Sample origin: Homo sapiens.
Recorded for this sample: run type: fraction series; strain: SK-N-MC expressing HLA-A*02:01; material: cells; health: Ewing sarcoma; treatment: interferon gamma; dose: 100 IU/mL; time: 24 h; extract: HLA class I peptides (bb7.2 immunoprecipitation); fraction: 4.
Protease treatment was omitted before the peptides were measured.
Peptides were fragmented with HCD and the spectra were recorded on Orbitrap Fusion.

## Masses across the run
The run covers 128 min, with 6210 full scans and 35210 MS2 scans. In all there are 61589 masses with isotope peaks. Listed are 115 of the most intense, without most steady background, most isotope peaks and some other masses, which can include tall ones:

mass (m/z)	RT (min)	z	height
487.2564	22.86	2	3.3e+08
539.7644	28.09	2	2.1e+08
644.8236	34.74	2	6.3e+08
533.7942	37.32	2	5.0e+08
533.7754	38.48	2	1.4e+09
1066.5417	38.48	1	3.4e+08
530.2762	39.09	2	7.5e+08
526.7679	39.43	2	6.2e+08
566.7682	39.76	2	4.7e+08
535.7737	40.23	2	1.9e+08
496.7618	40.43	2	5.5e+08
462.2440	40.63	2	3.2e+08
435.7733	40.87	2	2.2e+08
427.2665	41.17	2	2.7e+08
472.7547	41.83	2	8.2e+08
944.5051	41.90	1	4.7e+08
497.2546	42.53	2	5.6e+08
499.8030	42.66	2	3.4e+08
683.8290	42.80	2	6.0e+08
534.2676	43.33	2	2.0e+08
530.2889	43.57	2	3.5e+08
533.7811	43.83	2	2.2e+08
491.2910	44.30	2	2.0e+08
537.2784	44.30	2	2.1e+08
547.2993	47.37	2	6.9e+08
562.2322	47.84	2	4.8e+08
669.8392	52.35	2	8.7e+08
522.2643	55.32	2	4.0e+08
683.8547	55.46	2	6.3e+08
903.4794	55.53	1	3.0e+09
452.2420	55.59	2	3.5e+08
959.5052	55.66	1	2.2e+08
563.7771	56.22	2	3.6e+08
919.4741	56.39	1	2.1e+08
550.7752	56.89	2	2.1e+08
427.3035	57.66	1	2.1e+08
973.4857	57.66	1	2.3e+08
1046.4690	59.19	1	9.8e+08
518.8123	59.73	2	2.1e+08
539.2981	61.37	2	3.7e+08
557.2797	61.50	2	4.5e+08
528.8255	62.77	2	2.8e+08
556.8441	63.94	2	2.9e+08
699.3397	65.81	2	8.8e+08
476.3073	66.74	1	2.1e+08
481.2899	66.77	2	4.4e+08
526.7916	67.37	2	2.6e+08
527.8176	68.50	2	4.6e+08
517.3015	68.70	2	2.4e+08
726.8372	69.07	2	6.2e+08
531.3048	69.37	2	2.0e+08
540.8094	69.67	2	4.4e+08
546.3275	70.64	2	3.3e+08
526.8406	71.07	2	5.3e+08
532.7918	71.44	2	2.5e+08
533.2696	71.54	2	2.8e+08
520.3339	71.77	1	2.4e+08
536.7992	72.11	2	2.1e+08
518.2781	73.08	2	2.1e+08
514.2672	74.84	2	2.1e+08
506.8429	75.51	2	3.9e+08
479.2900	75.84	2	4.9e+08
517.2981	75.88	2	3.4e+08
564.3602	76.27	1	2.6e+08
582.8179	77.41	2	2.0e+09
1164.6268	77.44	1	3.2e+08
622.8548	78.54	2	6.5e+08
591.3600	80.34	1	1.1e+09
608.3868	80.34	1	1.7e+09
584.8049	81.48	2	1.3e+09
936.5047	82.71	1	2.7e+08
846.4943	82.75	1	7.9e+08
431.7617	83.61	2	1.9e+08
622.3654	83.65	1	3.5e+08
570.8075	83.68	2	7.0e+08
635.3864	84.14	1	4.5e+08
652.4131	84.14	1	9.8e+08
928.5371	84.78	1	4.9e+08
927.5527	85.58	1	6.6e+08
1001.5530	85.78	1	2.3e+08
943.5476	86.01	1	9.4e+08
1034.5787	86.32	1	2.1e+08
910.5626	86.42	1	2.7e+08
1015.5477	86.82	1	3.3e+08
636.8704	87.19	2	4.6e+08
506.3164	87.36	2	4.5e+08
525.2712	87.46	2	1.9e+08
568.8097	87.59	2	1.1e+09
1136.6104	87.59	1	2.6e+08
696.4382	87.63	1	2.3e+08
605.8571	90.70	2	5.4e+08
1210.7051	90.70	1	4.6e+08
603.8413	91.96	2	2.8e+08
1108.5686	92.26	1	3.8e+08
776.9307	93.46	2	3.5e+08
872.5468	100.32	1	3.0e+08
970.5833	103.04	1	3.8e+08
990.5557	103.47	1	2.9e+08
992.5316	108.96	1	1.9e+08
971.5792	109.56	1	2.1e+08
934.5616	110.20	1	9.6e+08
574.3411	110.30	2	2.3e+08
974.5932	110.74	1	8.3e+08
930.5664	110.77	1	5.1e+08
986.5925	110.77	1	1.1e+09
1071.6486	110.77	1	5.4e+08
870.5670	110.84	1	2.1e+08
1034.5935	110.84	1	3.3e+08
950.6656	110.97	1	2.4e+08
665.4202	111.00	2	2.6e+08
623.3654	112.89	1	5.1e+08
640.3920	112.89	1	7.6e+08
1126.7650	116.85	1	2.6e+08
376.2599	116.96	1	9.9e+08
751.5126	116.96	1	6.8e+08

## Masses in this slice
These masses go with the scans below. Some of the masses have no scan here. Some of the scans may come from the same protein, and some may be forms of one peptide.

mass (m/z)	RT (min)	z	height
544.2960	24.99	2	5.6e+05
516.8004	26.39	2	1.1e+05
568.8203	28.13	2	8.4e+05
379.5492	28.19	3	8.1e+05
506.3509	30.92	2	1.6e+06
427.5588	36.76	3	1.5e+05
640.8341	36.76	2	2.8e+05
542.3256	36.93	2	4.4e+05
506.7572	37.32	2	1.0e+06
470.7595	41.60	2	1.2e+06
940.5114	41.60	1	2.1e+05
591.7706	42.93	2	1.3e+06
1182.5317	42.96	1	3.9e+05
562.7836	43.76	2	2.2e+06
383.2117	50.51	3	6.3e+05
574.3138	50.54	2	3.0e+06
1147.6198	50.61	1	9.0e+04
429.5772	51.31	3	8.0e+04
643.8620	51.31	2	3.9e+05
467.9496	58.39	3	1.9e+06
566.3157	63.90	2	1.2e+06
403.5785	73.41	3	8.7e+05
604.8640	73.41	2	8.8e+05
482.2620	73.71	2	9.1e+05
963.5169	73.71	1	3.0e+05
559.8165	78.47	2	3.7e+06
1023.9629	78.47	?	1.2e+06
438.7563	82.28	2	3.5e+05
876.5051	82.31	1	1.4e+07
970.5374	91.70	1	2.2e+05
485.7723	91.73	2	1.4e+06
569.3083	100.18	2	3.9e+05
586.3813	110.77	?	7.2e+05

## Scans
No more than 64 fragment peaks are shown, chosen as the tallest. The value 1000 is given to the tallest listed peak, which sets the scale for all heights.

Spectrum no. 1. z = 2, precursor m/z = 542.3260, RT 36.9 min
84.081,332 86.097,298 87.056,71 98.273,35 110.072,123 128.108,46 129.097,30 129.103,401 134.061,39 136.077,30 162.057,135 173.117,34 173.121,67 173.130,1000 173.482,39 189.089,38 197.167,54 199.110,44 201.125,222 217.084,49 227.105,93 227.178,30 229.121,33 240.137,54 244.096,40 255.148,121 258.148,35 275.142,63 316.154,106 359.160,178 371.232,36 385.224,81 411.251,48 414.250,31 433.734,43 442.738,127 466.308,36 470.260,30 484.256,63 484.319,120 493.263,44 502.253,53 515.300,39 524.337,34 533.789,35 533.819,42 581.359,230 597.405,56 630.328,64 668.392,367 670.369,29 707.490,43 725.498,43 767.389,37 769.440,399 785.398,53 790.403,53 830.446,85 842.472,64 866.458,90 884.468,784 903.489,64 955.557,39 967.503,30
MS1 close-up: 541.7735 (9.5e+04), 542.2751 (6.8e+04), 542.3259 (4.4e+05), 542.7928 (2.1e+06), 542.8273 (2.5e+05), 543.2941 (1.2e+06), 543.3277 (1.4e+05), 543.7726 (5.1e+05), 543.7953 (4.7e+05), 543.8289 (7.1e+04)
Matched peaks: 84.081: immonium K-NH3 | 86.097: immonium L/I | 359.160: y3 | 484.319: b4 | 240.137: b2-H2O | 707.490: b6-H2O | 725.498: b6 | 533.819: prec-NH3^2+ | 244.096: y2-H2O | 955.557: y8 | 371.232: b3 | 466.308: b4-H2O | 258.148: b2
Rank 1: KEIIKIPDQ (80%) / none of these (20%)
Probable second peptide in the scan: SLDTSGLRHV, 2+, precursor 542.79. Ions: 201.125: b2 | 255.148: y2 | 316.154: b3 | 411.251: y3 | 524.337: y4 | 581.359: y5 | 668.392: y6 | 769.440: y7 | 830.446: b8 | 884.468: y8 | 967.503: b9

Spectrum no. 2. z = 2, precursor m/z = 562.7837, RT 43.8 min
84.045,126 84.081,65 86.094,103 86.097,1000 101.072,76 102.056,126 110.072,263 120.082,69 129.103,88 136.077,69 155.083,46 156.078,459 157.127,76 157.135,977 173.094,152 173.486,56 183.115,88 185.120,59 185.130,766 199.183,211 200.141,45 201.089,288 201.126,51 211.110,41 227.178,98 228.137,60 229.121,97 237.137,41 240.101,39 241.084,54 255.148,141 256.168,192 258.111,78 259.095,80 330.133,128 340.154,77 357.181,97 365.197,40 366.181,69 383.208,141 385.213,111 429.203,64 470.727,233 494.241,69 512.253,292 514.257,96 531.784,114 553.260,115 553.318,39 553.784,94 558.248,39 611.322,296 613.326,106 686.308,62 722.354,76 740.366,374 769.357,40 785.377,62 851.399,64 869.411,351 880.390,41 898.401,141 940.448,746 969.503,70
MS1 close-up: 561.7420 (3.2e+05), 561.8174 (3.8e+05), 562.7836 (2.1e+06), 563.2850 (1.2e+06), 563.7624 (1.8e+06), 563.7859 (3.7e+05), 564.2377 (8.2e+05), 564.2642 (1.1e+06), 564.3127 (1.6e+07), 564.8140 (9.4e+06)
Matched peaks: 86.097: immonium L/I | 157.135: a2 | 185.130: b2 | 940.448: y8 | 156.078: y1 | 740.366: y6 | 869.411: y7 | 611.322: y5 | 512.253: y4 | 201.089: AE internal | 110.072: immonium H | 470.727: y8^2+ | 256.168: b3 | 173.094: AE-CO internal | 383.208: y3 | 255.148: y2 | 330.133: AEE internal | 102.056: immonium E | 84.045: immonium E-H2O | 385.213: b4 | 613.326: b6 | 357.181: VEQ internal | 229.121: EV internal | 514.257: b5 | 553.784: prec-H2O^2+ | 259.095: EE internal | 258.111: EQ internal | 722.354: y6-H2O | 101.072: immonium Q | 969.503: b9 | 494.241: y4-H2O | 366.181: y3-NH3 | 851.399: y7-H2O | 429.203: AEEV internal | 228.137: QV internal | 241.084: EE-H2O internal | 201.126: EV-CO internal | 200.141: QV-CO internal | 211.110: EV-H2O internal | 237.137: y2-H2O | 365.197: y3-H2O | 240.101: EQ-H2O internal
Rank 1: ALAEEVEQVH (99%)
Protein: Apolipoprotein L2 (APOL2, Q9BQE5)

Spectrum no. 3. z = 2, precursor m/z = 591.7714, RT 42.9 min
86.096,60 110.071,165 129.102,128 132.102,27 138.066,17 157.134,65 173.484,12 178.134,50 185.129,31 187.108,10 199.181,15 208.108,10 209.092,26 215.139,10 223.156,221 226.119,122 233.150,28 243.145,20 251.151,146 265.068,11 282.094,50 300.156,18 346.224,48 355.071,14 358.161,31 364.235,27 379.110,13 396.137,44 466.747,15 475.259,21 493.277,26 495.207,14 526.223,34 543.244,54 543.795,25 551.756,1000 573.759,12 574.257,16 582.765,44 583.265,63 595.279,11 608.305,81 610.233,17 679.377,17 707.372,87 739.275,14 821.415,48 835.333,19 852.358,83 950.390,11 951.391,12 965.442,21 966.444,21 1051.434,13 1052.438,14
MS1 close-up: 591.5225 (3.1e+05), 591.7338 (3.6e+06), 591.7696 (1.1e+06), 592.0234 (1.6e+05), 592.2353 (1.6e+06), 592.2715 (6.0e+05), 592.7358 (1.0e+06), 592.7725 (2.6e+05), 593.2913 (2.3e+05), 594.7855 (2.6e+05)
Matched peaks: 157.134: a2 | 583.265: prec-H2O^2+ M+1 | 86.096: immonium L/I | 582.765: prec-H2O^2+ | 185.129: b2 | 233.150: y2 | 132.102: y1 | 300.156: b3 | 1052.438: b10 M+1 | 1051.434: b10 | 951.391: b9 M+1 | 950.390: b9 | 595.279: y5 | 215.139: y2-H2O
Rank 1: ALDSSNSM[Oxidation]QTI (90%)
Protein: Keratin, type I cytoskeletal 18 (KRT18, P05783) (or a close relative)

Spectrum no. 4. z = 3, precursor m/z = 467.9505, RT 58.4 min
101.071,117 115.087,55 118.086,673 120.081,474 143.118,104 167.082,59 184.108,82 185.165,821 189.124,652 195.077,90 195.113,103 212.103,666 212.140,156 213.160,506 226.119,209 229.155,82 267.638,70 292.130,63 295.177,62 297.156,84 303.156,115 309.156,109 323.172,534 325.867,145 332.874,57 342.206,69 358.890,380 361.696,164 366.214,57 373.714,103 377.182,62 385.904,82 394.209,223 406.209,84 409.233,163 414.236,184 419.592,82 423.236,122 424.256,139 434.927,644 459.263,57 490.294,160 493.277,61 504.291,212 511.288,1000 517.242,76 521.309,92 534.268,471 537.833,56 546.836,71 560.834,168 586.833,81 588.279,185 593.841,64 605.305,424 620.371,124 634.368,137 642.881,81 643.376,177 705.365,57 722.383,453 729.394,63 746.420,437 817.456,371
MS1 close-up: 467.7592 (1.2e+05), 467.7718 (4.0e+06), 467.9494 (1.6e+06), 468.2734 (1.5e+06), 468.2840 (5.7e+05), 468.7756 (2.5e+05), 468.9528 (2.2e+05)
Matched peaks: 185.165: a2 | 118.086: y1 | 434.927: y10^3+ | 213.160: b2 | 120.081: immonium F | 358.890: y8^3+ | 504.291: b8-NH3^2+ | 643.376: y10-NH3^2+ | 560.834: b9-NH3^2+ | 634.368: b10-NH3^2+ | 642.881: b10^2+ | 586.833: y9-NH3^2+ | 537.833: y8^2+
Rank 1: VIDRRVRELFV (70%) / none of these (30%)
Protein: GMP synthase [glutamine-hydrolyzing] (GMPS, P49915), if the peptide is right
Probable second peptide in the scan: VLPNPPQAV, 2+, precursor 467.77. Ions: 189.124: y2 | 414.236: y4 | 424.256: b4 | 511.288: y5 | 521.309: b5 | 722.383: y7 | 746.420: b7 | 817.456: b8

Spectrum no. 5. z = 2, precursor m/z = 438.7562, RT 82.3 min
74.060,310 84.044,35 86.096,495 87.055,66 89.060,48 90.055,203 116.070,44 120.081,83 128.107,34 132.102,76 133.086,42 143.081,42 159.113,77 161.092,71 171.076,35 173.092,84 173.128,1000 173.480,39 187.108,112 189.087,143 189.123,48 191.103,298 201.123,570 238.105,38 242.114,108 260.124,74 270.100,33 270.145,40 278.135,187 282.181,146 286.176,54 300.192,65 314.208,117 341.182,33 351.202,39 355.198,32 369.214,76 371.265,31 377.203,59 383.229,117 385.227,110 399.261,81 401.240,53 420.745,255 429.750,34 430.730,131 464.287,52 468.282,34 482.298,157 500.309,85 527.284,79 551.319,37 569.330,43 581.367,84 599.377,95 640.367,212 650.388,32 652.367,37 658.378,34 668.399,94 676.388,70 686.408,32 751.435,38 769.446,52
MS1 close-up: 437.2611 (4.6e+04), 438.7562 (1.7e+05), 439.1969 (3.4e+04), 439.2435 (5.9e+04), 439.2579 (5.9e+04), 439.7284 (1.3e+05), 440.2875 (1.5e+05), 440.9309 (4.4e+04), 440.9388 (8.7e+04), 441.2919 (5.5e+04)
Matched peaks: 173.128: a2 | 201.123: b2 | 86.096: immonium L/I | 74.060: immonium T | 191.103: y2 | 90.055: y1 | 278.135: y3 | 482.298: b5-H2O | 282.181: LSV-H2O internal | 189.087: ST internal | 314.208: b3 | 383.229: b4-H2O | 187.108: SV internal | 599.377: b6 | 668.399: b7-H2O | 500.309: b5 | 173.092: y2-H2O | 581.367: b6-H2O | 399.261: LSVV internal | 159.113: SV-CO internal | 260.124: y3-H2O | 161.092: ST-CO internal | 676.388: y7 | 300.192: LSV internal | 377.203: y4 | 286.176: SVV internal | 401.240: b4 | 769.446: b8-H2O | 171.076: ST-H2O internal | 429.750: prec-H2O^2+ | 658.378: y7-H2O | 686.408: b7
Rank 1: SLLSVVSTA (99%)
Protein: Beta-citrylglutamate synthase B (RIMKLB, Q9ULI2)

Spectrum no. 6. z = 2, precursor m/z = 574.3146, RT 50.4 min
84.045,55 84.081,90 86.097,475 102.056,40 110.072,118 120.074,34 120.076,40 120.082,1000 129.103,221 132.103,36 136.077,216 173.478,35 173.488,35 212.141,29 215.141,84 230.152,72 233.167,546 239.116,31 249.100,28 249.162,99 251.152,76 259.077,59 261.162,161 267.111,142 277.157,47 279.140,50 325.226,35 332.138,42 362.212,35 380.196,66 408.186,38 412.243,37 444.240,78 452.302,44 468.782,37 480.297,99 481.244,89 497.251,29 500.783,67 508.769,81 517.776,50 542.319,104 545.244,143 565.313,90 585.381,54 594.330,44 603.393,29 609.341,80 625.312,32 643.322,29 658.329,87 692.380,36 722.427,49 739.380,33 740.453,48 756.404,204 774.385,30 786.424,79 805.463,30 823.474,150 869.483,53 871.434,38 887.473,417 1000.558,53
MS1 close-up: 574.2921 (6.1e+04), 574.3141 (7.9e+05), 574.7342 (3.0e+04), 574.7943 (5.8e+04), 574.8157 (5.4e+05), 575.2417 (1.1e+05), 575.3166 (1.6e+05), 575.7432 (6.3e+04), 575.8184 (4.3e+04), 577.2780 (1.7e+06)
Matched peaks: 120.082: immonium F | 233.167: a2 | 86.097: immonium L/I | 887.473: y7 | 261.162: b2 | 823.474: y7-CH4SO | 545.244: y4 | 267.111: HE internal | 110.072: immonium H | 542.319: prec-CH4SO^2+ | 480.297: TKIH internal | 565.313: prec-H2O^2+ | 84.081: immonium K-NH3 | 481.244: y4-CH4SO | 658.329: y5 | 215.141: y2-CH4SO | 508.769: b8^2+ | 786.424: y6 | 444.240: y7^2+ | 251.152: IH internal | 230.152: TK internal | 500.783: y8^2+ | 380.196: IHE internal | 84.045: immonium E-H2O | 585.381: b5-H2O | 1000.558: y8 | 279.140: y2 | 722.427: y6-CH4SO | 740.453: b6 | 594.330: y5-CH4SO | 102.056: immonium E | 408.186: y3 | 468.782: y8-CH4SO^2+ | 412.243: y7-CH4SO^2+ | 132.103: y1 | 362.212: b3 | 239.116: HE-CO internal | 603.393: b5 | 212.141: TK-H2O internal | 249.100: HE-H2O internal
Rank 1: FLTKIHEM[Oxidation]L (99%)
Protein: Apolipoprotein L2 (APOL2, Q9BQE5)

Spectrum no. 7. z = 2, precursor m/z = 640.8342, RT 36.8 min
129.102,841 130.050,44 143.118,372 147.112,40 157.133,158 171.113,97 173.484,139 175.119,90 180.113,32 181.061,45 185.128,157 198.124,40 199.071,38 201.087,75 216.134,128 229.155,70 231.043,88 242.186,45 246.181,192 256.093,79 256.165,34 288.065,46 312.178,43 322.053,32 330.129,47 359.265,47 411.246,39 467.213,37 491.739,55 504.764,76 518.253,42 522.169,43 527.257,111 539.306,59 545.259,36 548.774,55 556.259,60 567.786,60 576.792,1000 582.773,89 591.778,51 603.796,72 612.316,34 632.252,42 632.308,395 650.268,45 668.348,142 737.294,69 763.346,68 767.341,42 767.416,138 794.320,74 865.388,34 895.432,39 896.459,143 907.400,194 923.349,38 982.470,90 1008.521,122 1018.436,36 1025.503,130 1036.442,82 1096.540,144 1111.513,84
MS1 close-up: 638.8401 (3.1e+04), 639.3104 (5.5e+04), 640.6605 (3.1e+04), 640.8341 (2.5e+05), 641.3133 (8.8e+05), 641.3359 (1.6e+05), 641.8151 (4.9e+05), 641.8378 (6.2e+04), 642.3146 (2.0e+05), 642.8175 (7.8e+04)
Compared with scan 2, the neutral mass is about 156.10 Da heavier. The peaks in common include scan 2's b2 and b3. Moved by the same mass: scan 2's y1 to 312.178 (y2 here), y2 to 411.246 (y3 here), y3 to 539.306 (y4 here), y4 to 668.348 (y5 here), y5 to 767.416 (y6 here).
Matched peaks: 157.133: a2 | 185.128: b2 | 1096.540: y9 | 896.459: y7 | 668.348: y5 | 767.416: y6 | 1025.503: y8 | 175.119: y1 | 539.306: y4 | 548.774: y9^2+ | 330.129: AEE internal | 312.178: y2 | 411.246: y3 | 545.259: b10-NH3^2+ | 256.165: b3
Rank 1: ALAEEVEQVHR (99%)
Protein: Apolipoprotein L2 (APOL2, Q9BQE5)

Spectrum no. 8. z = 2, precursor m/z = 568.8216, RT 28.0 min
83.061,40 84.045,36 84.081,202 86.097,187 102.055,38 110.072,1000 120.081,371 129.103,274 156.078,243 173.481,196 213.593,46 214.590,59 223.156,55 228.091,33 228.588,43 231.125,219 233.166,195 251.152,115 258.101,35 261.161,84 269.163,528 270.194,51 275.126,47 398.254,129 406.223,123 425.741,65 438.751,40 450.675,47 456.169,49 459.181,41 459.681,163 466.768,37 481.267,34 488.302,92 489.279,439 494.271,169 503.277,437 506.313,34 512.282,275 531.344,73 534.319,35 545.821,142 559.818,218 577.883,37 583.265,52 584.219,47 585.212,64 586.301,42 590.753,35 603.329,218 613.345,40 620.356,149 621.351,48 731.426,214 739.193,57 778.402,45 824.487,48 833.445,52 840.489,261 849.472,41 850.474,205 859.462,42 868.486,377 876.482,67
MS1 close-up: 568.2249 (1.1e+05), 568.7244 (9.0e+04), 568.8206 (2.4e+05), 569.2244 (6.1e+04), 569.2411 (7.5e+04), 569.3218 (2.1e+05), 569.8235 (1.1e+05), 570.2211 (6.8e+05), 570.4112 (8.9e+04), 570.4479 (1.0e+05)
Matched peaks: 110.072: immonium H | 269.163: y2 | 503.277: b8^2+ | 868.486: b7 | 120.081: immonium F | 840.489: a7 | 559.818: prec-H2O^2+ | 603.329: b5 | 731.426: b6 | 850.474: b7-H2O | 84.081: immonium K-NH3 | 233.166: a2 | 86.097: immonium L/I | 494.271: b8-H2O^2+ | 406.223: y3 | 251.152: y2-H2O | 488.302: b4 | 261.161: b2 | 876.482: y7 | 425.741: b7-H2O^2+ | 275.126: HH internal | 859.462: y7-NH3 | 586.301: b5-NH3 | 438.751: y7^2+ | 534.319: y4
Rank 1: FLARDKHHL (98%)
Protein: Beta-citrylglutamate synthase B (RIMKLB, Q9ULI2) (or a close relative)

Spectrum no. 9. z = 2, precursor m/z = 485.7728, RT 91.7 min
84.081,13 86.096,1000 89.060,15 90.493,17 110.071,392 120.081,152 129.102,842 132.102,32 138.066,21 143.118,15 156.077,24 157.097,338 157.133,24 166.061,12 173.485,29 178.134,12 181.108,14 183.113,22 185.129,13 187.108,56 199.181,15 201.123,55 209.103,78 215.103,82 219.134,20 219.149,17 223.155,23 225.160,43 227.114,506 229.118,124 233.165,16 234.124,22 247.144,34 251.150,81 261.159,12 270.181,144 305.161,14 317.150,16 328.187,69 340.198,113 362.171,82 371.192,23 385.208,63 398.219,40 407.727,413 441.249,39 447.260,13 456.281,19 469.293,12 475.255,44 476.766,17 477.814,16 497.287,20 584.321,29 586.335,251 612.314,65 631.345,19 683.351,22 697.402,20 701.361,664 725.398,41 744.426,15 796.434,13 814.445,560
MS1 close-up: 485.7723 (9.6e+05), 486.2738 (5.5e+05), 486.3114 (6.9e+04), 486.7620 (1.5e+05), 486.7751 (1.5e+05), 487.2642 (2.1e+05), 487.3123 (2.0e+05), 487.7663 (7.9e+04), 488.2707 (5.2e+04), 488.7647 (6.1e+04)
Matched peaks: 86.096: immonium L/I | 129.102: a2 | 701.361: y6 | 814.445: y7 | 227.114: y2 | 407.727: y7^2+ | 110.071: immonium H | 157.097: b2 | 586.335: y5 | 120.081: immonium F | 270.181: b3 | 229.118: ID internal | 340.198: y3 | 215.103: DV internal | 362.171: DVF internal | 251.150: LH internal | 209.103: y2-H2O | 328.187: VID internal | 385.208: b4 | 187.108: DV-CO internal | 201.123: ID-CO internal | 475.255: IDVF internal | 398.219: FLH internal | 441.249: b8^2+ | 247.144: VF internal | 223.155: LH-CO internal | 683.351: y6-H2O | 497.287: VFLH internal | 631.345: b6 | 219.149: VF-CO internal | 476.766: prec-H2O^2+ | 233.165: FL-CO internal | 744.426: b7 | 796.434: y7-H2O | 261.159: FL internal
Rank 1: GVIDVFLHA (99%)
Protein: Endoplasmic reticulum mannosyl-oligosaccharide 1,2-alpha-mannosidase (MAN1B1, Q9UKM7)

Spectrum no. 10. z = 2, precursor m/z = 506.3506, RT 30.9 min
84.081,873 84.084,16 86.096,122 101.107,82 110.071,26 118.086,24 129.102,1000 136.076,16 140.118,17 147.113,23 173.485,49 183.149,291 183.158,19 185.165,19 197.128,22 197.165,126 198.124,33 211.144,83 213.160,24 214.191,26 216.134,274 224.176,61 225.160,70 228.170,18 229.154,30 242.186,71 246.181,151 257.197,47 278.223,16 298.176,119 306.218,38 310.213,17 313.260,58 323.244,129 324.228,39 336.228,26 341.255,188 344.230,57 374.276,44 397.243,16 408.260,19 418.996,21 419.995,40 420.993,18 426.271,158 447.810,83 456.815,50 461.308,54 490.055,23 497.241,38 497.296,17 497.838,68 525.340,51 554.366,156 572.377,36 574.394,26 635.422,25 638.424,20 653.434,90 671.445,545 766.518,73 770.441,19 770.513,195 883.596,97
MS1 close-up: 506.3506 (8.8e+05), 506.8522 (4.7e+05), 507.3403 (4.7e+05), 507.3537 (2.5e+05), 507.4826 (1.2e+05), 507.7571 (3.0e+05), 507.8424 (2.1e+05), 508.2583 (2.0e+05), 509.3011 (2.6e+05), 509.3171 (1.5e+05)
Matched peaks: 84.081: immonium K-NH3 | 671.445: y6 | 770.513: y7 | 341.255: b3 | 426.271: PLSK internal | 554.366: PLSKK internal | 246.181: y2 | 323.244: b3-H2O | 86.096: immonium L/I | 298.176: PLS internal | 883.596: y8 | 653.434: y6-H2O | 447.810: b8^2+ | 211.144: b4-NH3^2+ | 101.107: a1 | 766.518: b7 | 242.186: b2 | 225.160: b2-NH3 | 497.838: prec-NH3^2+ | 224.176: b2-H2O | 313.260: a3 | 344.230: SKK internal | 461.308: y4 | 374.276: y3 | 324.228: b3-NH3 | 229.154: y2-NH3 | 214.191: a2 | 574.394: y5 | 336.228: y6^2+ | 118.086: y1 | 638.424: b6 | 228.170: y2-H2O | 310.213: LVP internal | 397.243: VPLS internal
Rank 1: KLVPLSKKV (99%)
Protein: Protein MAK16 homolog (MAK16, Q9BXY0)

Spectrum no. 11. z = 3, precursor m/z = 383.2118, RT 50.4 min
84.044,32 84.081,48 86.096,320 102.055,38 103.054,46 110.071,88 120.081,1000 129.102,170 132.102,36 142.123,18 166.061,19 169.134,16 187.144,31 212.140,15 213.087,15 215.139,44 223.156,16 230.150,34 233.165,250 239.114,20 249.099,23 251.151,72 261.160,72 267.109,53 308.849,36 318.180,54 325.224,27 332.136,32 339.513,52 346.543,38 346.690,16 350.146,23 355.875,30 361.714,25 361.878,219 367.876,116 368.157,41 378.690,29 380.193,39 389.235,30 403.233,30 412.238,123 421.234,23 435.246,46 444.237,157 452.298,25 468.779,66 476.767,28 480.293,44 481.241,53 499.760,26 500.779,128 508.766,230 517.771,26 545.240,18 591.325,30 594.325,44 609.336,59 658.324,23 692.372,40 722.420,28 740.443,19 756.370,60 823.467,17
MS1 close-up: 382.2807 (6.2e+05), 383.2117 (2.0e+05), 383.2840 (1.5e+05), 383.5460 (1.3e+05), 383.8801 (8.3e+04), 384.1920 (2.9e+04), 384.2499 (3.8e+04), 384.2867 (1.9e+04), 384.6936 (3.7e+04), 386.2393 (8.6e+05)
The same neutral mass as scan 6, at another charge and at about the same time. Shared peaks include that scan's b2, b6, b8^2+, y1, y4, y5, y7^2+ and y8^2+.
Matched peaks: 120.081: immonium F | 86.096: immonium L/I | 233.165: a2 | 508.766: b8^2+ | 361.878: prec-CH4SO^3+ | 444.237: y7^2+ | 500.779: y8^2+ | 412.238: y7-CH4SO^2+ | 110.071: immonium H | 261.160: b2 | 251.151: IH internal | 468.779: y8-CH4SO^2+ | 481.241: y4-CH4SO | 267.109: HE internal | 84.081: immonium K-NH3 | 435.246: b7^2+ | 215.139: y2-CH4SO | 480.293: TKIH internal | 594.325: y5-CH4SO | 380.193: IHE internal | 102.055: immonium E | 132.102: y1 | 230.150: TK internal | 84.044: immonium E-H2O | 722.420: y6-CH4SO | 499.760: b8-H2O^2+ | 658.324: y5 | 249.099: HE-H2O internal | 239.114: HE-CO internal | 740.443: b6 | 545.240: y4 | 823.467: y7-CH4SO | 223.156: IH-CO internal | 212.140: TK-H2O internal
Rank 1: FLTKIHEM[Oxidation]L (99%)
Protein: Apolipoprotein L2 (APOL2, Q9BQE5)

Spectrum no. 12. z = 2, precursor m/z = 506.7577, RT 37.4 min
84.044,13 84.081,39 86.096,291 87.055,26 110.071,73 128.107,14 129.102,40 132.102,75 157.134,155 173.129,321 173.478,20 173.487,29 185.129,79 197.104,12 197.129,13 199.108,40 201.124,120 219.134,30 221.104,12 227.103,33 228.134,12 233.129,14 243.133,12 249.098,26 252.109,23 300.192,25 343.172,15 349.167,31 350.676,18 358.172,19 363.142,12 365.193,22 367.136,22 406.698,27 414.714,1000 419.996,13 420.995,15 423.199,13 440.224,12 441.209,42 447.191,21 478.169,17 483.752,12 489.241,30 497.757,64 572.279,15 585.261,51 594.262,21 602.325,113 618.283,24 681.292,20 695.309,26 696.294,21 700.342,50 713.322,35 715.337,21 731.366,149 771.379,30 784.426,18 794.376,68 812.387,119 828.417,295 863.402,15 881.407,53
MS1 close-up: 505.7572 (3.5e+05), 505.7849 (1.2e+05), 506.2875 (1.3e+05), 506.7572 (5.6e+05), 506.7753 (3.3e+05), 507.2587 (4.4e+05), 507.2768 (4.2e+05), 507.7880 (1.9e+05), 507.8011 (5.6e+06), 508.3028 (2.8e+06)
Matched peaks: 173.129: a2 | 86.096: immonium L/I | 201.124: b2 | 812.387: y7 | 132.102: y1 | 110.071: immonium H | 794.376: b7 | 881.407: b8 | 585.261: y5 | 441.209: b8^2+ | 713.322: y6 | 219.134: y2 | 406.698: y7^2+ | 87.055: immonium N | 695.309: y6-H2O | 300.192: b3 | 367.136: HND internal | 365.193: VQH internal | 696.294: y6-NH3 | 863.402: b8-H2O | 84.044: immonium Q-NH3
Rank 1: SLVQHNDSL (98%)
Protein: Phosphatidylinositol 3-kinase regulatory subunit alpha (PIK3R1, P27986) (or a close relative)

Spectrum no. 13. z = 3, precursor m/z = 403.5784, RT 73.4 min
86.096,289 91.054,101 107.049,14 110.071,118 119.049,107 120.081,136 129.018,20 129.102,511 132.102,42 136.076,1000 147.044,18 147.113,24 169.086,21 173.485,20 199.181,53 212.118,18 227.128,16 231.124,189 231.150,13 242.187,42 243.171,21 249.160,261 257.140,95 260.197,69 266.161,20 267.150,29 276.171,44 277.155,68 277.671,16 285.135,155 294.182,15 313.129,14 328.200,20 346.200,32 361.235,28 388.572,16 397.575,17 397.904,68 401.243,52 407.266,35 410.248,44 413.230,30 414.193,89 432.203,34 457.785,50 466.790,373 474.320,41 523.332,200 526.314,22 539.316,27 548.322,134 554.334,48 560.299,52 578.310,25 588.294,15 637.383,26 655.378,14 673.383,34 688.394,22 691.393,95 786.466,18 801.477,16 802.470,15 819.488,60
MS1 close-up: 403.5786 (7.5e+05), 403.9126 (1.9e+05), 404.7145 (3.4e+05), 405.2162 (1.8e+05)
Matched peaks: 136.076: immonium Y | 466.790: y7^2+ | 86.096: immonium L/I | 249.160: a2 | 523.332: y8^2+ | 285.135: HF internal | 120.081: immonium F | 110.071: immonium H | 691.393: y5 | 257.140: HF-CO internal | 260.197: y2 | 397.904: prec-NH3^3+ | 277.155: b2 | 819.488: y6 | 560.299: KHFF internal | 554.334: y4 | 410.248: y6^2+ | 276.171: FK internal | 132.102: y1 | 242.187: y2-H2O | 407.266: y3 | 432.203: HFF internal | 346.200: y5^2+ | 413.230: KHF internal | 539.316: b8^2+ | 637.383: b5-H2O | 526.314: LKHF internal | 243.171: y2-NH3 | 266.161: KH internal | 328.200: b5^2+ | 397.575: prec-H2O^3+ | 277.671: y4^2+
Rank 1: YLLKHFFKL (99%)
Protein: Phosphatidylinositol 3-kinase regulatory subunit alpha (PIK3R1, P27986)

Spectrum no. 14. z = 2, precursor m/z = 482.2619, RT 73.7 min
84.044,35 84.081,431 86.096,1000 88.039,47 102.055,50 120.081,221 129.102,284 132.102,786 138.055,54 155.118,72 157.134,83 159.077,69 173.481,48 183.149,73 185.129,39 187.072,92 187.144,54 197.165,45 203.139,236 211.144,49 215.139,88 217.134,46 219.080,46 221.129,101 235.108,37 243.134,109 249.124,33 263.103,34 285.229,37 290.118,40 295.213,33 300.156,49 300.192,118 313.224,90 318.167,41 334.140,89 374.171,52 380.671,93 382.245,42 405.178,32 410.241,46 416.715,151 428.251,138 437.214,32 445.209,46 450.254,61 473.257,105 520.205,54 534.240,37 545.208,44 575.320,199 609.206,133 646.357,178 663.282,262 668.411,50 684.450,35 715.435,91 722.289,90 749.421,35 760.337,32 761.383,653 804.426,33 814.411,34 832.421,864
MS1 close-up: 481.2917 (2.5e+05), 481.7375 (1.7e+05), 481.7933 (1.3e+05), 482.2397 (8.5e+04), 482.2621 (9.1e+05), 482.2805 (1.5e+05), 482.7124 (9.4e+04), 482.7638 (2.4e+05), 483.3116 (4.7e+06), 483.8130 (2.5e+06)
Matched peaks: 86.096: immonium L/I | 832.421: b8 | 132.102: y1 | 761.383: b7 | 84.081: immonium K-NH3 | 203.139: y2 | 120.081: immonium F | 575.320: b5 | 646.357: b6 | 416.715: b8^2+ | 428.251: b4 | 473.257: prec-H2O^2+ | 187.072: AD internal | 313.224: b3 | 334.140: ADF internal | 159.077: AD-CO internal | 300.156: y3-H2O | 88.039: immonium D | 410.241: b4-H2O | 318.167: y3 | 185.129: y2-H2O | 235.108: DF-CO internal | 285.229: a3 | 814.411: b8-H2O | 263.103: DF internal | 804.426: a8 | 295.213: b3-H2O | 405.178: ADFA internal
Rank 1: KLADFADAL (99%)
Protein: Sodium channel protein type 8 subunit alpha (SCN8A, Q9UQD0)

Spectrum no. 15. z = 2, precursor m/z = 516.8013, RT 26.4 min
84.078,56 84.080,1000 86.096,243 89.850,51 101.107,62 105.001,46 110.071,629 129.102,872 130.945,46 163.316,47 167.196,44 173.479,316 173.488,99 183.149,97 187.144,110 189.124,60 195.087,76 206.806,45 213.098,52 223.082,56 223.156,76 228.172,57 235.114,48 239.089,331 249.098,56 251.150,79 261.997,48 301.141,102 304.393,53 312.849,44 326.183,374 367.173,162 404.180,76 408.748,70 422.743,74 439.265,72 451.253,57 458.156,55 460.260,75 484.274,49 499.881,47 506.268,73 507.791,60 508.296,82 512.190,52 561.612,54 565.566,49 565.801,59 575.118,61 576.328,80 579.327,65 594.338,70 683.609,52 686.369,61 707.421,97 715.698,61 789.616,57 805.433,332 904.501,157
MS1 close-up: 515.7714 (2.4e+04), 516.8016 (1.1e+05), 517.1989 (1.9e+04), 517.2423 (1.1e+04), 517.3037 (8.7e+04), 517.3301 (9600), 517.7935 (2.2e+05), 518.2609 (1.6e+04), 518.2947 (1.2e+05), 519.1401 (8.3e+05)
Matched peaks: 84.080: immonium K-NH3 | 110.071: immonium H | 326.183: y3 | 805.433: y7 | 86.096: immonium L/I | 367.173: TQH internal | 904.501: y8 | 707.421: b6 | 576.328: y5 | 422.743: b7^2+ | 439.265: y4 | 594.338: b5 | 101.107: a1 | 189.124: y2 | 228.172: b2 | 451.253: b8^2+
Rank 1: KVTQHIHGL (99%)
Protein: Endoplasmic reticulum mannosyl-oligosaccharide 1,2-alpha-mannosidase (MAN1B1, Q9UKM7)

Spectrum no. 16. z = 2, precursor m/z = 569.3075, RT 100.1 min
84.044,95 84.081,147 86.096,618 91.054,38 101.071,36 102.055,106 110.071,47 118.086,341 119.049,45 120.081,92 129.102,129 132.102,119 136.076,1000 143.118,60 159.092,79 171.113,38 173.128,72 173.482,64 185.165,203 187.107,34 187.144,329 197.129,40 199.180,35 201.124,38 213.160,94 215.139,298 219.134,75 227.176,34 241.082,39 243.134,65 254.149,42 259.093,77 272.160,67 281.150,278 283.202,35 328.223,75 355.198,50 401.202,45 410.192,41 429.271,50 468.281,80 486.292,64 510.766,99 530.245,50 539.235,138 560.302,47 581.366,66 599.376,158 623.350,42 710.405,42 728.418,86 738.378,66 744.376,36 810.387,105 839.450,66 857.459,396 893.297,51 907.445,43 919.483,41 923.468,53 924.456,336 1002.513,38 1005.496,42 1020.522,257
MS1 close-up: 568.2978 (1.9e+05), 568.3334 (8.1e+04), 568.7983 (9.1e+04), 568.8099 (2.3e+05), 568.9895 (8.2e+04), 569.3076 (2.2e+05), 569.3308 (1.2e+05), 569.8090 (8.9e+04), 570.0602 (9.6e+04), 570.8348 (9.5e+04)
Matched peaks: 136.076: immonium Y | 86.096: immonium L/I | 857.459: b8 | 118.086: y1 | 187.144: a2 | 215.139: b2 | 281.150: y2 | 1020.522: b9 | 599.376: b6 | 539.235: y4 | 102.055: immonium E | 810.387: y7 | 84.044: immonium E-H2O | 728.418: b7 | 468.281: b5-H2O | 259.093: EE internal | 328.223: b3 | 272.160: ITG internal | 839.450: b8-H2O | 581.366: b6-H2O | 243.134: LE internal | 486.292: b5 | 143.118: GL-CO internal | 923.468: y8 | 429.271: b4 | 560.302: prec-H2O^2+ | 401.202: TGLE internal | 254.149: ITG-H2O internal | 710.405: b7-H2O | 410.192: y3 | 197.129: b2-H2O | 241.082: EE-H2O internal | 1002.513: b9-H2O | 171.113: GL internal | 199.180: LI-CO internal | 227.176: LI internal
Rank 1: TLITGLEEYV (99%)
Protein: Large proline-rich protein BAG6 (BAG6, P46379)

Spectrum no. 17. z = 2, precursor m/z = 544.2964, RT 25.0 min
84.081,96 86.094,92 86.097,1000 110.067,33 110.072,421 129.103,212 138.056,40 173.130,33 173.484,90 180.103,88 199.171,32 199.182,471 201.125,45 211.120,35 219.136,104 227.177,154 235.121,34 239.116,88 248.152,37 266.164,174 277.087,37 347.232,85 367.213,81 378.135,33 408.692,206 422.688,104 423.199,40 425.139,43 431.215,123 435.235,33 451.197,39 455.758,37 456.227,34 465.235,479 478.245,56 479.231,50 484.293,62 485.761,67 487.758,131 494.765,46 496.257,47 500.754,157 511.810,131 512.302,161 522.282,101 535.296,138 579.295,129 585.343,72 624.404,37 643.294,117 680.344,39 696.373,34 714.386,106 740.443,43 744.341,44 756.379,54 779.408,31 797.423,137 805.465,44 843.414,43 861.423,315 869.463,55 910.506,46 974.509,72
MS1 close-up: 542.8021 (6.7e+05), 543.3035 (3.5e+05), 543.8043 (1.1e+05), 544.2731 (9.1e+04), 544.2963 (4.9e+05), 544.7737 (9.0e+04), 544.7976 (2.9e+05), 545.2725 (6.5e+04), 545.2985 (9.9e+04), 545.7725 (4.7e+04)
Matched peaks: 86.097: immonium L/I | 199.182: a2 | 110.072: immonium H | 861.423: y7 | 266.164: HK internal | 512.302: prec-CH4SO^2+ | 227.177: b2 | 535.296: prec-H2O^2+ | 797.423: y7-CH4SO | 487.758: y8^2+ | 431.215: y7^2+ | 714.386: y6 | 219.136: y2 | 84.081: immonium K-NH3 | 239.116: TH internal | 347.232: y3 | 367.213: THK internal | 585.343: y5 | 974.509: y8 | 485.761: b8^2+ | 484.293: y4 | 869.463: b7 | 496.257: ETHK internal | 910.506: y8-CH4SO | 201.125: y2-H2O | 805.465: b7-CH4SO | 843.414: y7-H2O | 277.087: M[Oxidation]E internal | 455.758: y8-CH4SO^2+ | 211.120: TH-CO internal | 696.373: y6-H2O | 435.235: b7^2+ | 378.135: M[Oxidation]ET internal
Rank 1: ILM[Oxidation]ETHKTV (99%)
Protein: High affinity copper uptake protein 1 (SLC31A1, O15431)

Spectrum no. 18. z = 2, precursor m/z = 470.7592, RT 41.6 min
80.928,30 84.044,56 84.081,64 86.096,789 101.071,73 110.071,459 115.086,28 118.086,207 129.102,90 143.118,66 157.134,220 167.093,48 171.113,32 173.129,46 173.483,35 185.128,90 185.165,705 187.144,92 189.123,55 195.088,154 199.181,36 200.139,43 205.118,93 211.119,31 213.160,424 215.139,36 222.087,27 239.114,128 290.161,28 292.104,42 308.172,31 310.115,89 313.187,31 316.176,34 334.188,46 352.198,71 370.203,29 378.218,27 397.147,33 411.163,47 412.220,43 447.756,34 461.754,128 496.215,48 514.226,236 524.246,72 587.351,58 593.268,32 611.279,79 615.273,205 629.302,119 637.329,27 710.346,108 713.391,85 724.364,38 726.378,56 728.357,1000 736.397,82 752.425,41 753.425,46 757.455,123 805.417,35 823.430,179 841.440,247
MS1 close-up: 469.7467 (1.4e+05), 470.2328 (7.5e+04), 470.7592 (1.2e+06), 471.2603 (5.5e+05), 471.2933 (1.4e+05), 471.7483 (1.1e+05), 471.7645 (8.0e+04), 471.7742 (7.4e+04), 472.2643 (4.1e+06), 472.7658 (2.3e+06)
Matched peaks: 728.357: y7 | 86.096: immonium L/I | 185.165: a2 | 110.071: immonium H | 213.160: b2 | 841.440: y8 | 514.226: y5 | 118.086: y1 | 615.273: y6 | 823.430: b8 | 195.088: HG internal | 239.114: TH internal | 461.754: prec-H2O^2+ | 710.346: y7-H2O | 205.118: y2 | 187.144: LT-CO internal | 310.115: HGD internal | 736.397: b7 | 352.198: LTH internal | 496.215: y5-H2O | 167.093: HG-CO internal | 411.163: THGD internal | 334.188: LTH-H2O internal | 412.220: b8^2+ | 215.139: LT internal | 805.417: b8-H2O | 397.147: HGDS internal | 211.119: TH-CO internal
Rank 1: VLLTHGDSV (99%)
Protein: GMP synthase [glutamine-hydrolyzing] (GMPS, P49915)

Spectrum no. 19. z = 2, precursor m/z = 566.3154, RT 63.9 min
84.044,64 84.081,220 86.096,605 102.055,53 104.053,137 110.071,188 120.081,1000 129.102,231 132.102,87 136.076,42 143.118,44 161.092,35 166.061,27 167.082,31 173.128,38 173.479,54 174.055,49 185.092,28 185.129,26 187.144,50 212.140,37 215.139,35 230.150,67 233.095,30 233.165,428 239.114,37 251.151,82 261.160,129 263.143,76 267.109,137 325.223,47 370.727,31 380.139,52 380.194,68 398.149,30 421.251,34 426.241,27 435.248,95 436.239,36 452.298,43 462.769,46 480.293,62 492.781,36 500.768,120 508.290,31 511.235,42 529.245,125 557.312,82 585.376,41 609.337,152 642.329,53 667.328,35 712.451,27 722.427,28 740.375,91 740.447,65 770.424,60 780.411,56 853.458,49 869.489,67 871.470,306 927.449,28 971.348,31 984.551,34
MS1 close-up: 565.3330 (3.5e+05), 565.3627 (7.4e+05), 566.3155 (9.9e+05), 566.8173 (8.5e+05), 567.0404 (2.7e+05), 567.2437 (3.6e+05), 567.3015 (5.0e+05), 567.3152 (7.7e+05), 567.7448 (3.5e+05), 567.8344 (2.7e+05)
Compared with scan 11, the neutral mass is about 16.00 Da lighter. The peaks in common include scan 11's b2, b6, b7^2+ and y1. Shifted by that mass, divided by the ion's charge: that scan's b8^2+ to 500.768, y4 to 529.245, y5 to 642.329, y7^2+ to 436.239, y8^2+ to 492.781.
Matched peaks: 120.081: immonium F | 86.096: immonium L/I | 233.165: a2 | 871.470: y7 | 84.081: immonium K-NH3 | 110.071: immonium H | 104.053: immonium M | 267.109: HE internal | 261.160: b2 | 529.245: y4 | 500.768: b8^2+ | 435.248: b7^2+ | 132.102: y1 | 557.312: prec-H2O^2+ | 251.151: IH internal | 263.143: y2 | 380.194: IHE internal | 230.150: TK internal | 869.489: b7 | 740.447: b6 | 84.044: immonium E-H2O | 480.293: TKIH internal | 770.424: y6 | 642.329: y5 | 102.055: immonium E | 380.139: HEM-H2O internal | 187.144: LT-CO internal | 853.458: y7-H2O | 511.235: y4-H2O | 585.376: b5-H2O | 239.114: HE-CO internal | 212.140: TK-H2O internal | 436.239: y7^2+ | 492.781: y8^2+ | 215.139: LT internal | 984.551: y8 | 508.290: KIHE internal | 370.727: b6^2+ | 398.149: HEM internal | 712.451: a6 | 426.241: b7-H2O^2+
Rank 1: FLTKIHEML (99%)
Protein: Apolipoprotein L2 (APOL2, Q9BQE5)

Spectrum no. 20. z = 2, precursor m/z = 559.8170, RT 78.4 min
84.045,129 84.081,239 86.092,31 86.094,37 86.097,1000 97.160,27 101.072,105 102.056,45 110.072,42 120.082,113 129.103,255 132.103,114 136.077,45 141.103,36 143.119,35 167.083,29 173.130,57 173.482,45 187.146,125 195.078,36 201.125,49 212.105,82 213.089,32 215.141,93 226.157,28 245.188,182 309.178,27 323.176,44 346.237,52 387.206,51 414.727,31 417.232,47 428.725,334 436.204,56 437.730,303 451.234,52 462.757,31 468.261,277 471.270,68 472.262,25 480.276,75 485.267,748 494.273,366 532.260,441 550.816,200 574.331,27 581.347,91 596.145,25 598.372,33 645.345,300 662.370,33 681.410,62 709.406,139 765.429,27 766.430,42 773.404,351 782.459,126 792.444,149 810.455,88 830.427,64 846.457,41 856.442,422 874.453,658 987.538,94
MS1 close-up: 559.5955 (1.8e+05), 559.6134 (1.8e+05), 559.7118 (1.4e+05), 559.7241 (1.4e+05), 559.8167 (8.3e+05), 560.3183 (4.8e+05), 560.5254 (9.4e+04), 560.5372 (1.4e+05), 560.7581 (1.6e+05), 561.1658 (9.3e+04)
Matched peaks: 86.097: immonium L/I | 485.267: b8-H2O^2+ | 874.453: b7 | 532.260: b4 | 856.442: b7-H2O | 494.273: b8^2+ | 773.404: b6 | 428.725: b7-H2O^2+ | 437.730: b7^2+ | 645.345: b5 | 468.261: b4-CH4SO | 550.816: prec-H2O^2+ | 245.188: y2 | 709.406: b6-CH4SO | 84.045: immonium Q-NH3 | 187.146: TL-CO internal | 132.103: y1 | 101.072: immonium Q | 987.538: b8 | 215.141: TL internal | 581.347: b5-CH4SO | 810.455: b7-CH4SO | 346.237: y3 | 387.206: b6^2+ | 417.232: b3 | 323.176: b5^2+ | 846.457: a7
Rank 1: M[Oxidation]IRDIQTLL (99%)
Protein: Large proline-rich protein BAG6 (BAG6, P46379)

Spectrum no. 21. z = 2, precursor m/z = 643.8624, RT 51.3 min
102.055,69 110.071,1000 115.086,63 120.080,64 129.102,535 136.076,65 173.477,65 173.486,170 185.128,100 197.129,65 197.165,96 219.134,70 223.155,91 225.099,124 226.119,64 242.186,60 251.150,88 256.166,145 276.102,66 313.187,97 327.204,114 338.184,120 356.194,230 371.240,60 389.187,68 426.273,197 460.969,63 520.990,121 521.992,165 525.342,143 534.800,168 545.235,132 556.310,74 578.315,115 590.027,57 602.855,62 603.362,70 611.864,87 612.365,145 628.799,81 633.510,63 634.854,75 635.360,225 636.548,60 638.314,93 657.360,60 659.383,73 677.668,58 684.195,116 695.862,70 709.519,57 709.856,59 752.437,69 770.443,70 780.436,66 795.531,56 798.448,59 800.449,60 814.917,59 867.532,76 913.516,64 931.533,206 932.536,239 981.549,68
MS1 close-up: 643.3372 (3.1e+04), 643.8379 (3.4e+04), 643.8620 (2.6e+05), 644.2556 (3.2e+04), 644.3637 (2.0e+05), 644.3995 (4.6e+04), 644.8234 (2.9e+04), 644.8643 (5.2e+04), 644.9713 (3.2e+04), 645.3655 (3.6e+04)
Matched peaks: 110.071: immonium H | 932.536: b8 M+1 | 356.194: y3 | 931.533: b8 | 534.800: b9^2+ | 338.184: y3-H2O | 578.315: b10^2+ | 611.864: prec-CH4SO^2+ | 867.532: b8-CH4SO | 634.854: prec-H2O^2+ | 556.310: y5 | 219.134: y2 | 770.443: y7 | 752.437: y7-H2O | 389.187: LM[Oxidation]Q internal | 913.516: b8-H2O | 657.360: y6 | 242.186: b2
Rank 1: KLM[Oxidation]QITSLHSL (99%)
Protein: GMP synthase [glutamine-hydrolyzing] (GMPS, P49915)

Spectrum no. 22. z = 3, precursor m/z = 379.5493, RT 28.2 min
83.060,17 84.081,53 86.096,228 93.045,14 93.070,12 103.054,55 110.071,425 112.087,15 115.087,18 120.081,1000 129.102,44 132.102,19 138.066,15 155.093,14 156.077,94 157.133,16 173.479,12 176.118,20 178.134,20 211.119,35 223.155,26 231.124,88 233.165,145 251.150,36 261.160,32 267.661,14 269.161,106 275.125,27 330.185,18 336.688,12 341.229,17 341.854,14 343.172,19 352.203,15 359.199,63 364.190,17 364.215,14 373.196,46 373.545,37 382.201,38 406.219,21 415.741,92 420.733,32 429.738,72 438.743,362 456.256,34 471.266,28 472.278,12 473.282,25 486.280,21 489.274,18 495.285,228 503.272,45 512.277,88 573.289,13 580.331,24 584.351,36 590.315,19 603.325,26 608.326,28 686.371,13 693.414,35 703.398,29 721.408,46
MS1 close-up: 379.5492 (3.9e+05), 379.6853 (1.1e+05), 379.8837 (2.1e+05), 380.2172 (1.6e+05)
Same neutral mass as scan 8, in a different charge state and at about the same time. The peaks in common include that scan's b2, b5, b8^2+, y2, y3 and y7^2+.
Matched peaks: 120.081: immonium F | 110.071: immonium H | 438.743: y7^2+ | 495.285: y8^2+ | 86.096: immonium L/I | 233.165: a2 | 269.161: y2 | 429.738: y7-H2O^2+ | 84.081: immonium K-NH3 | 503.272: b8^2+ | 373.545: prec-H2O^3+ | 251.150: y2-H2O | 456.256: LARD internal | 261.160: b2 | 471.266: b4-NH3 | 275.125: HH internal | 603.325: b5 | 406.219: y3 | 486.280: y8-H2O^2+ | 132.102: y1 | 343.172: ARD internal | 341.229: LAR internal | 112.087: immonium R-NH3 | 267.661: y4^2+
Rank 1: FLARDKHHL (99%)
Protein: Beta-citrylglutamate synthase B (RIMKLB, Q9ULI2) (or a close relative)

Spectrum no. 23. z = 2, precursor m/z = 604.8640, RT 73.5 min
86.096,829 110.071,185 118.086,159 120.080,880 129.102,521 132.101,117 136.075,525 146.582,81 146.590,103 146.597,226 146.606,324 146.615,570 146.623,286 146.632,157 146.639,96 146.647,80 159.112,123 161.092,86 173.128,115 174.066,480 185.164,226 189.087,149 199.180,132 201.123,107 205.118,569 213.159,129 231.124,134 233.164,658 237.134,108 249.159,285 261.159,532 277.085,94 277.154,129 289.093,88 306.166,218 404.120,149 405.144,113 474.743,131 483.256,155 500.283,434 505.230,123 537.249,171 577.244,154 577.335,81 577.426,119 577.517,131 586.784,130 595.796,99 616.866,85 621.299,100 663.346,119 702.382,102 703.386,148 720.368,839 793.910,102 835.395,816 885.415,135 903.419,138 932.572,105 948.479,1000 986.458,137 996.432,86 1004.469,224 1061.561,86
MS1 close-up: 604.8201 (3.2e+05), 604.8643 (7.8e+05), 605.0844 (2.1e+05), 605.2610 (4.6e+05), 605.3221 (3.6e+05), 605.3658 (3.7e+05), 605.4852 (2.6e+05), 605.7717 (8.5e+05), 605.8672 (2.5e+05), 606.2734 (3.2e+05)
Matched peaks: 120.080: immonium F | 86.096: immonium L/I | 136.075: immonium Y | 249.159: a2 | 110.071: immonium H | 277.154: b2 | 132.101: y1 | 932.572: y7
Rank 1: YLLKHFFKL (50%) / none of these (50%)
Protein: Phosphatidylinositol 3-kinase regulatory subunit alpha (PIK3R1, P27986), if the peptide is right

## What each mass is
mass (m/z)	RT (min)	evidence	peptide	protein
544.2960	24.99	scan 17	ILM[Oxidation]ETHKTV	SLC31A1
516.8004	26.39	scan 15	KVTQHIHGL	MAN1B1
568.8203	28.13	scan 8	FLARDKHHL	RIMKLB (or a close relative)
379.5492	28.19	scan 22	FLARDKHHL	RIMKLB (or a close relative)
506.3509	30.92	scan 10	KLVPLSKKV	MAK16
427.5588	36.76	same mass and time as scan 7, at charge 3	ALAEEVEQVHR	APOL2
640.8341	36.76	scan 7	ALAEEVEQVHR	APOL2
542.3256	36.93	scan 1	KEIIKIPDQ (uncertain)	-
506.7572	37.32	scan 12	SLVQHNDSL	PIK3R1 (or a close relative)
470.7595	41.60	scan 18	VLLTHGDSV	GMPS
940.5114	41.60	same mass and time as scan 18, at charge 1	VLLTHGDSV	GMPS
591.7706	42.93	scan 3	ALDSSNSM[Oxidation]QTI	KRT18 (or a close relative)
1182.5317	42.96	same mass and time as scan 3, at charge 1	ALDSSNSM[Oxidation]QTI	KRT18 (or a close relative)
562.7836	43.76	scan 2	ALAEEVEQVH	APOL2
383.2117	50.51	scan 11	FLTKIHEM[Oxidation]L	APOL2
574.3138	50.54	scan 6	FLTKIHEM[Oxidation]L	APOL2
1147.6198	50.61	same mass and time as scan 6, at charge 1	FLTKIHEM[Oxidation]L	APOL2
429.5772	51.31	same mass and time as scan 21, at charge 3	KLM[Oxidation]QITSLHSL	GMPS
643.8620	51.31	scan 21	KLM[Oxidation]QITSLHSL	GMPS
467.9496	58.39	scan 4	VIDRRVRELFV (uncertain)	GMPS, if the peptide is right
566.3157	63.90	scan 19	FLTKIHEML	APOL2
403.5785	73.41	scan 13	YLLKHFFKL	PIK3R1
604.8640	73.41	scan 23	YLLKHFFKL (uncertain)	PIK3R1, if the peptide is right
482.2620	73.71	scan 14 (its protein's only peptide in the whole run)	KLADFADAL	SCN8A (rests on one peptide)
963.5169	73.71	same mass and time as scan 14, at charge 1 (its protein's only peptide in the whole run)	KLADFADAL	SCN8A (rests on one peptide)
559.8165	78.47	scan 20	M[Oxidation]IRDIQTLL	BAG6
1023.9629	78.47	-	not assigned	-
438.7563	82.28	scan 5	SLLSVVSTA	RIMKLB
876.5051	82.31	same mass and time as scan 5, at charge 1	SLLSVVSTA	RIMKLB
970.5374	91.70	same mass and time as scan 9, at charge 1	GVIDVFLHA	MAN1B1
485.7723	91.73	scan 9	GVIDVFLHA	MAN1B1
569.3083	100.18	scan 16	TLITGLEEYV	BAG6
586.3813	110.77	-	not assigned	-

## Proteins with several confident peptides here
- Scans 2, 6, 7, 11 and 19: 3 peptides of Apolipoprotein L2 (APOL2, Q9BQE5). These scans cover residues 101-111 and 323-331 of its 337 residues.
- Scans 5, 8 and 22: 2 peptides of Beta-citrylglutamate synthase B (RIMKLB, Q9ULI2). These scans cover residues 169-177 and 317-325 of its 386 residues. 1 of the peptides could also come from a close relative.
- Scans 9 and 15: 2 peptides of Endoplasmic reticulum mannosyl-oligosaccharide 1,2-alpha-mannosidase (MAN1B1, Q9UKM7). These scans cover residues 252-260 and 423-431 of its 699 residues.
- Scans 12 and 13: 2 peptides of Phosphatidylinositol 3-kinase regulatory subunit alpha (PIK3R1, P27986). These scans cover residues 242-250 and 702-710 of its 724 residues. 1 of the peptides could also come from a close relative. Scan 23 may belong here too.
- Scans 16 and 20: 2 peptides of Large proline-rich protein BAG6 (BAG6, P46379). These scans cover residues 172-180 and 810-819 of its 1132 residues.
- Scans 18 and 21: 2 peptides of GMP synthase [glutamine-hydrolyzing] (GMPS, P49915). These scans cover residues 149-157 and 497-507 of its 693 residues. Scan 4 may belong here too.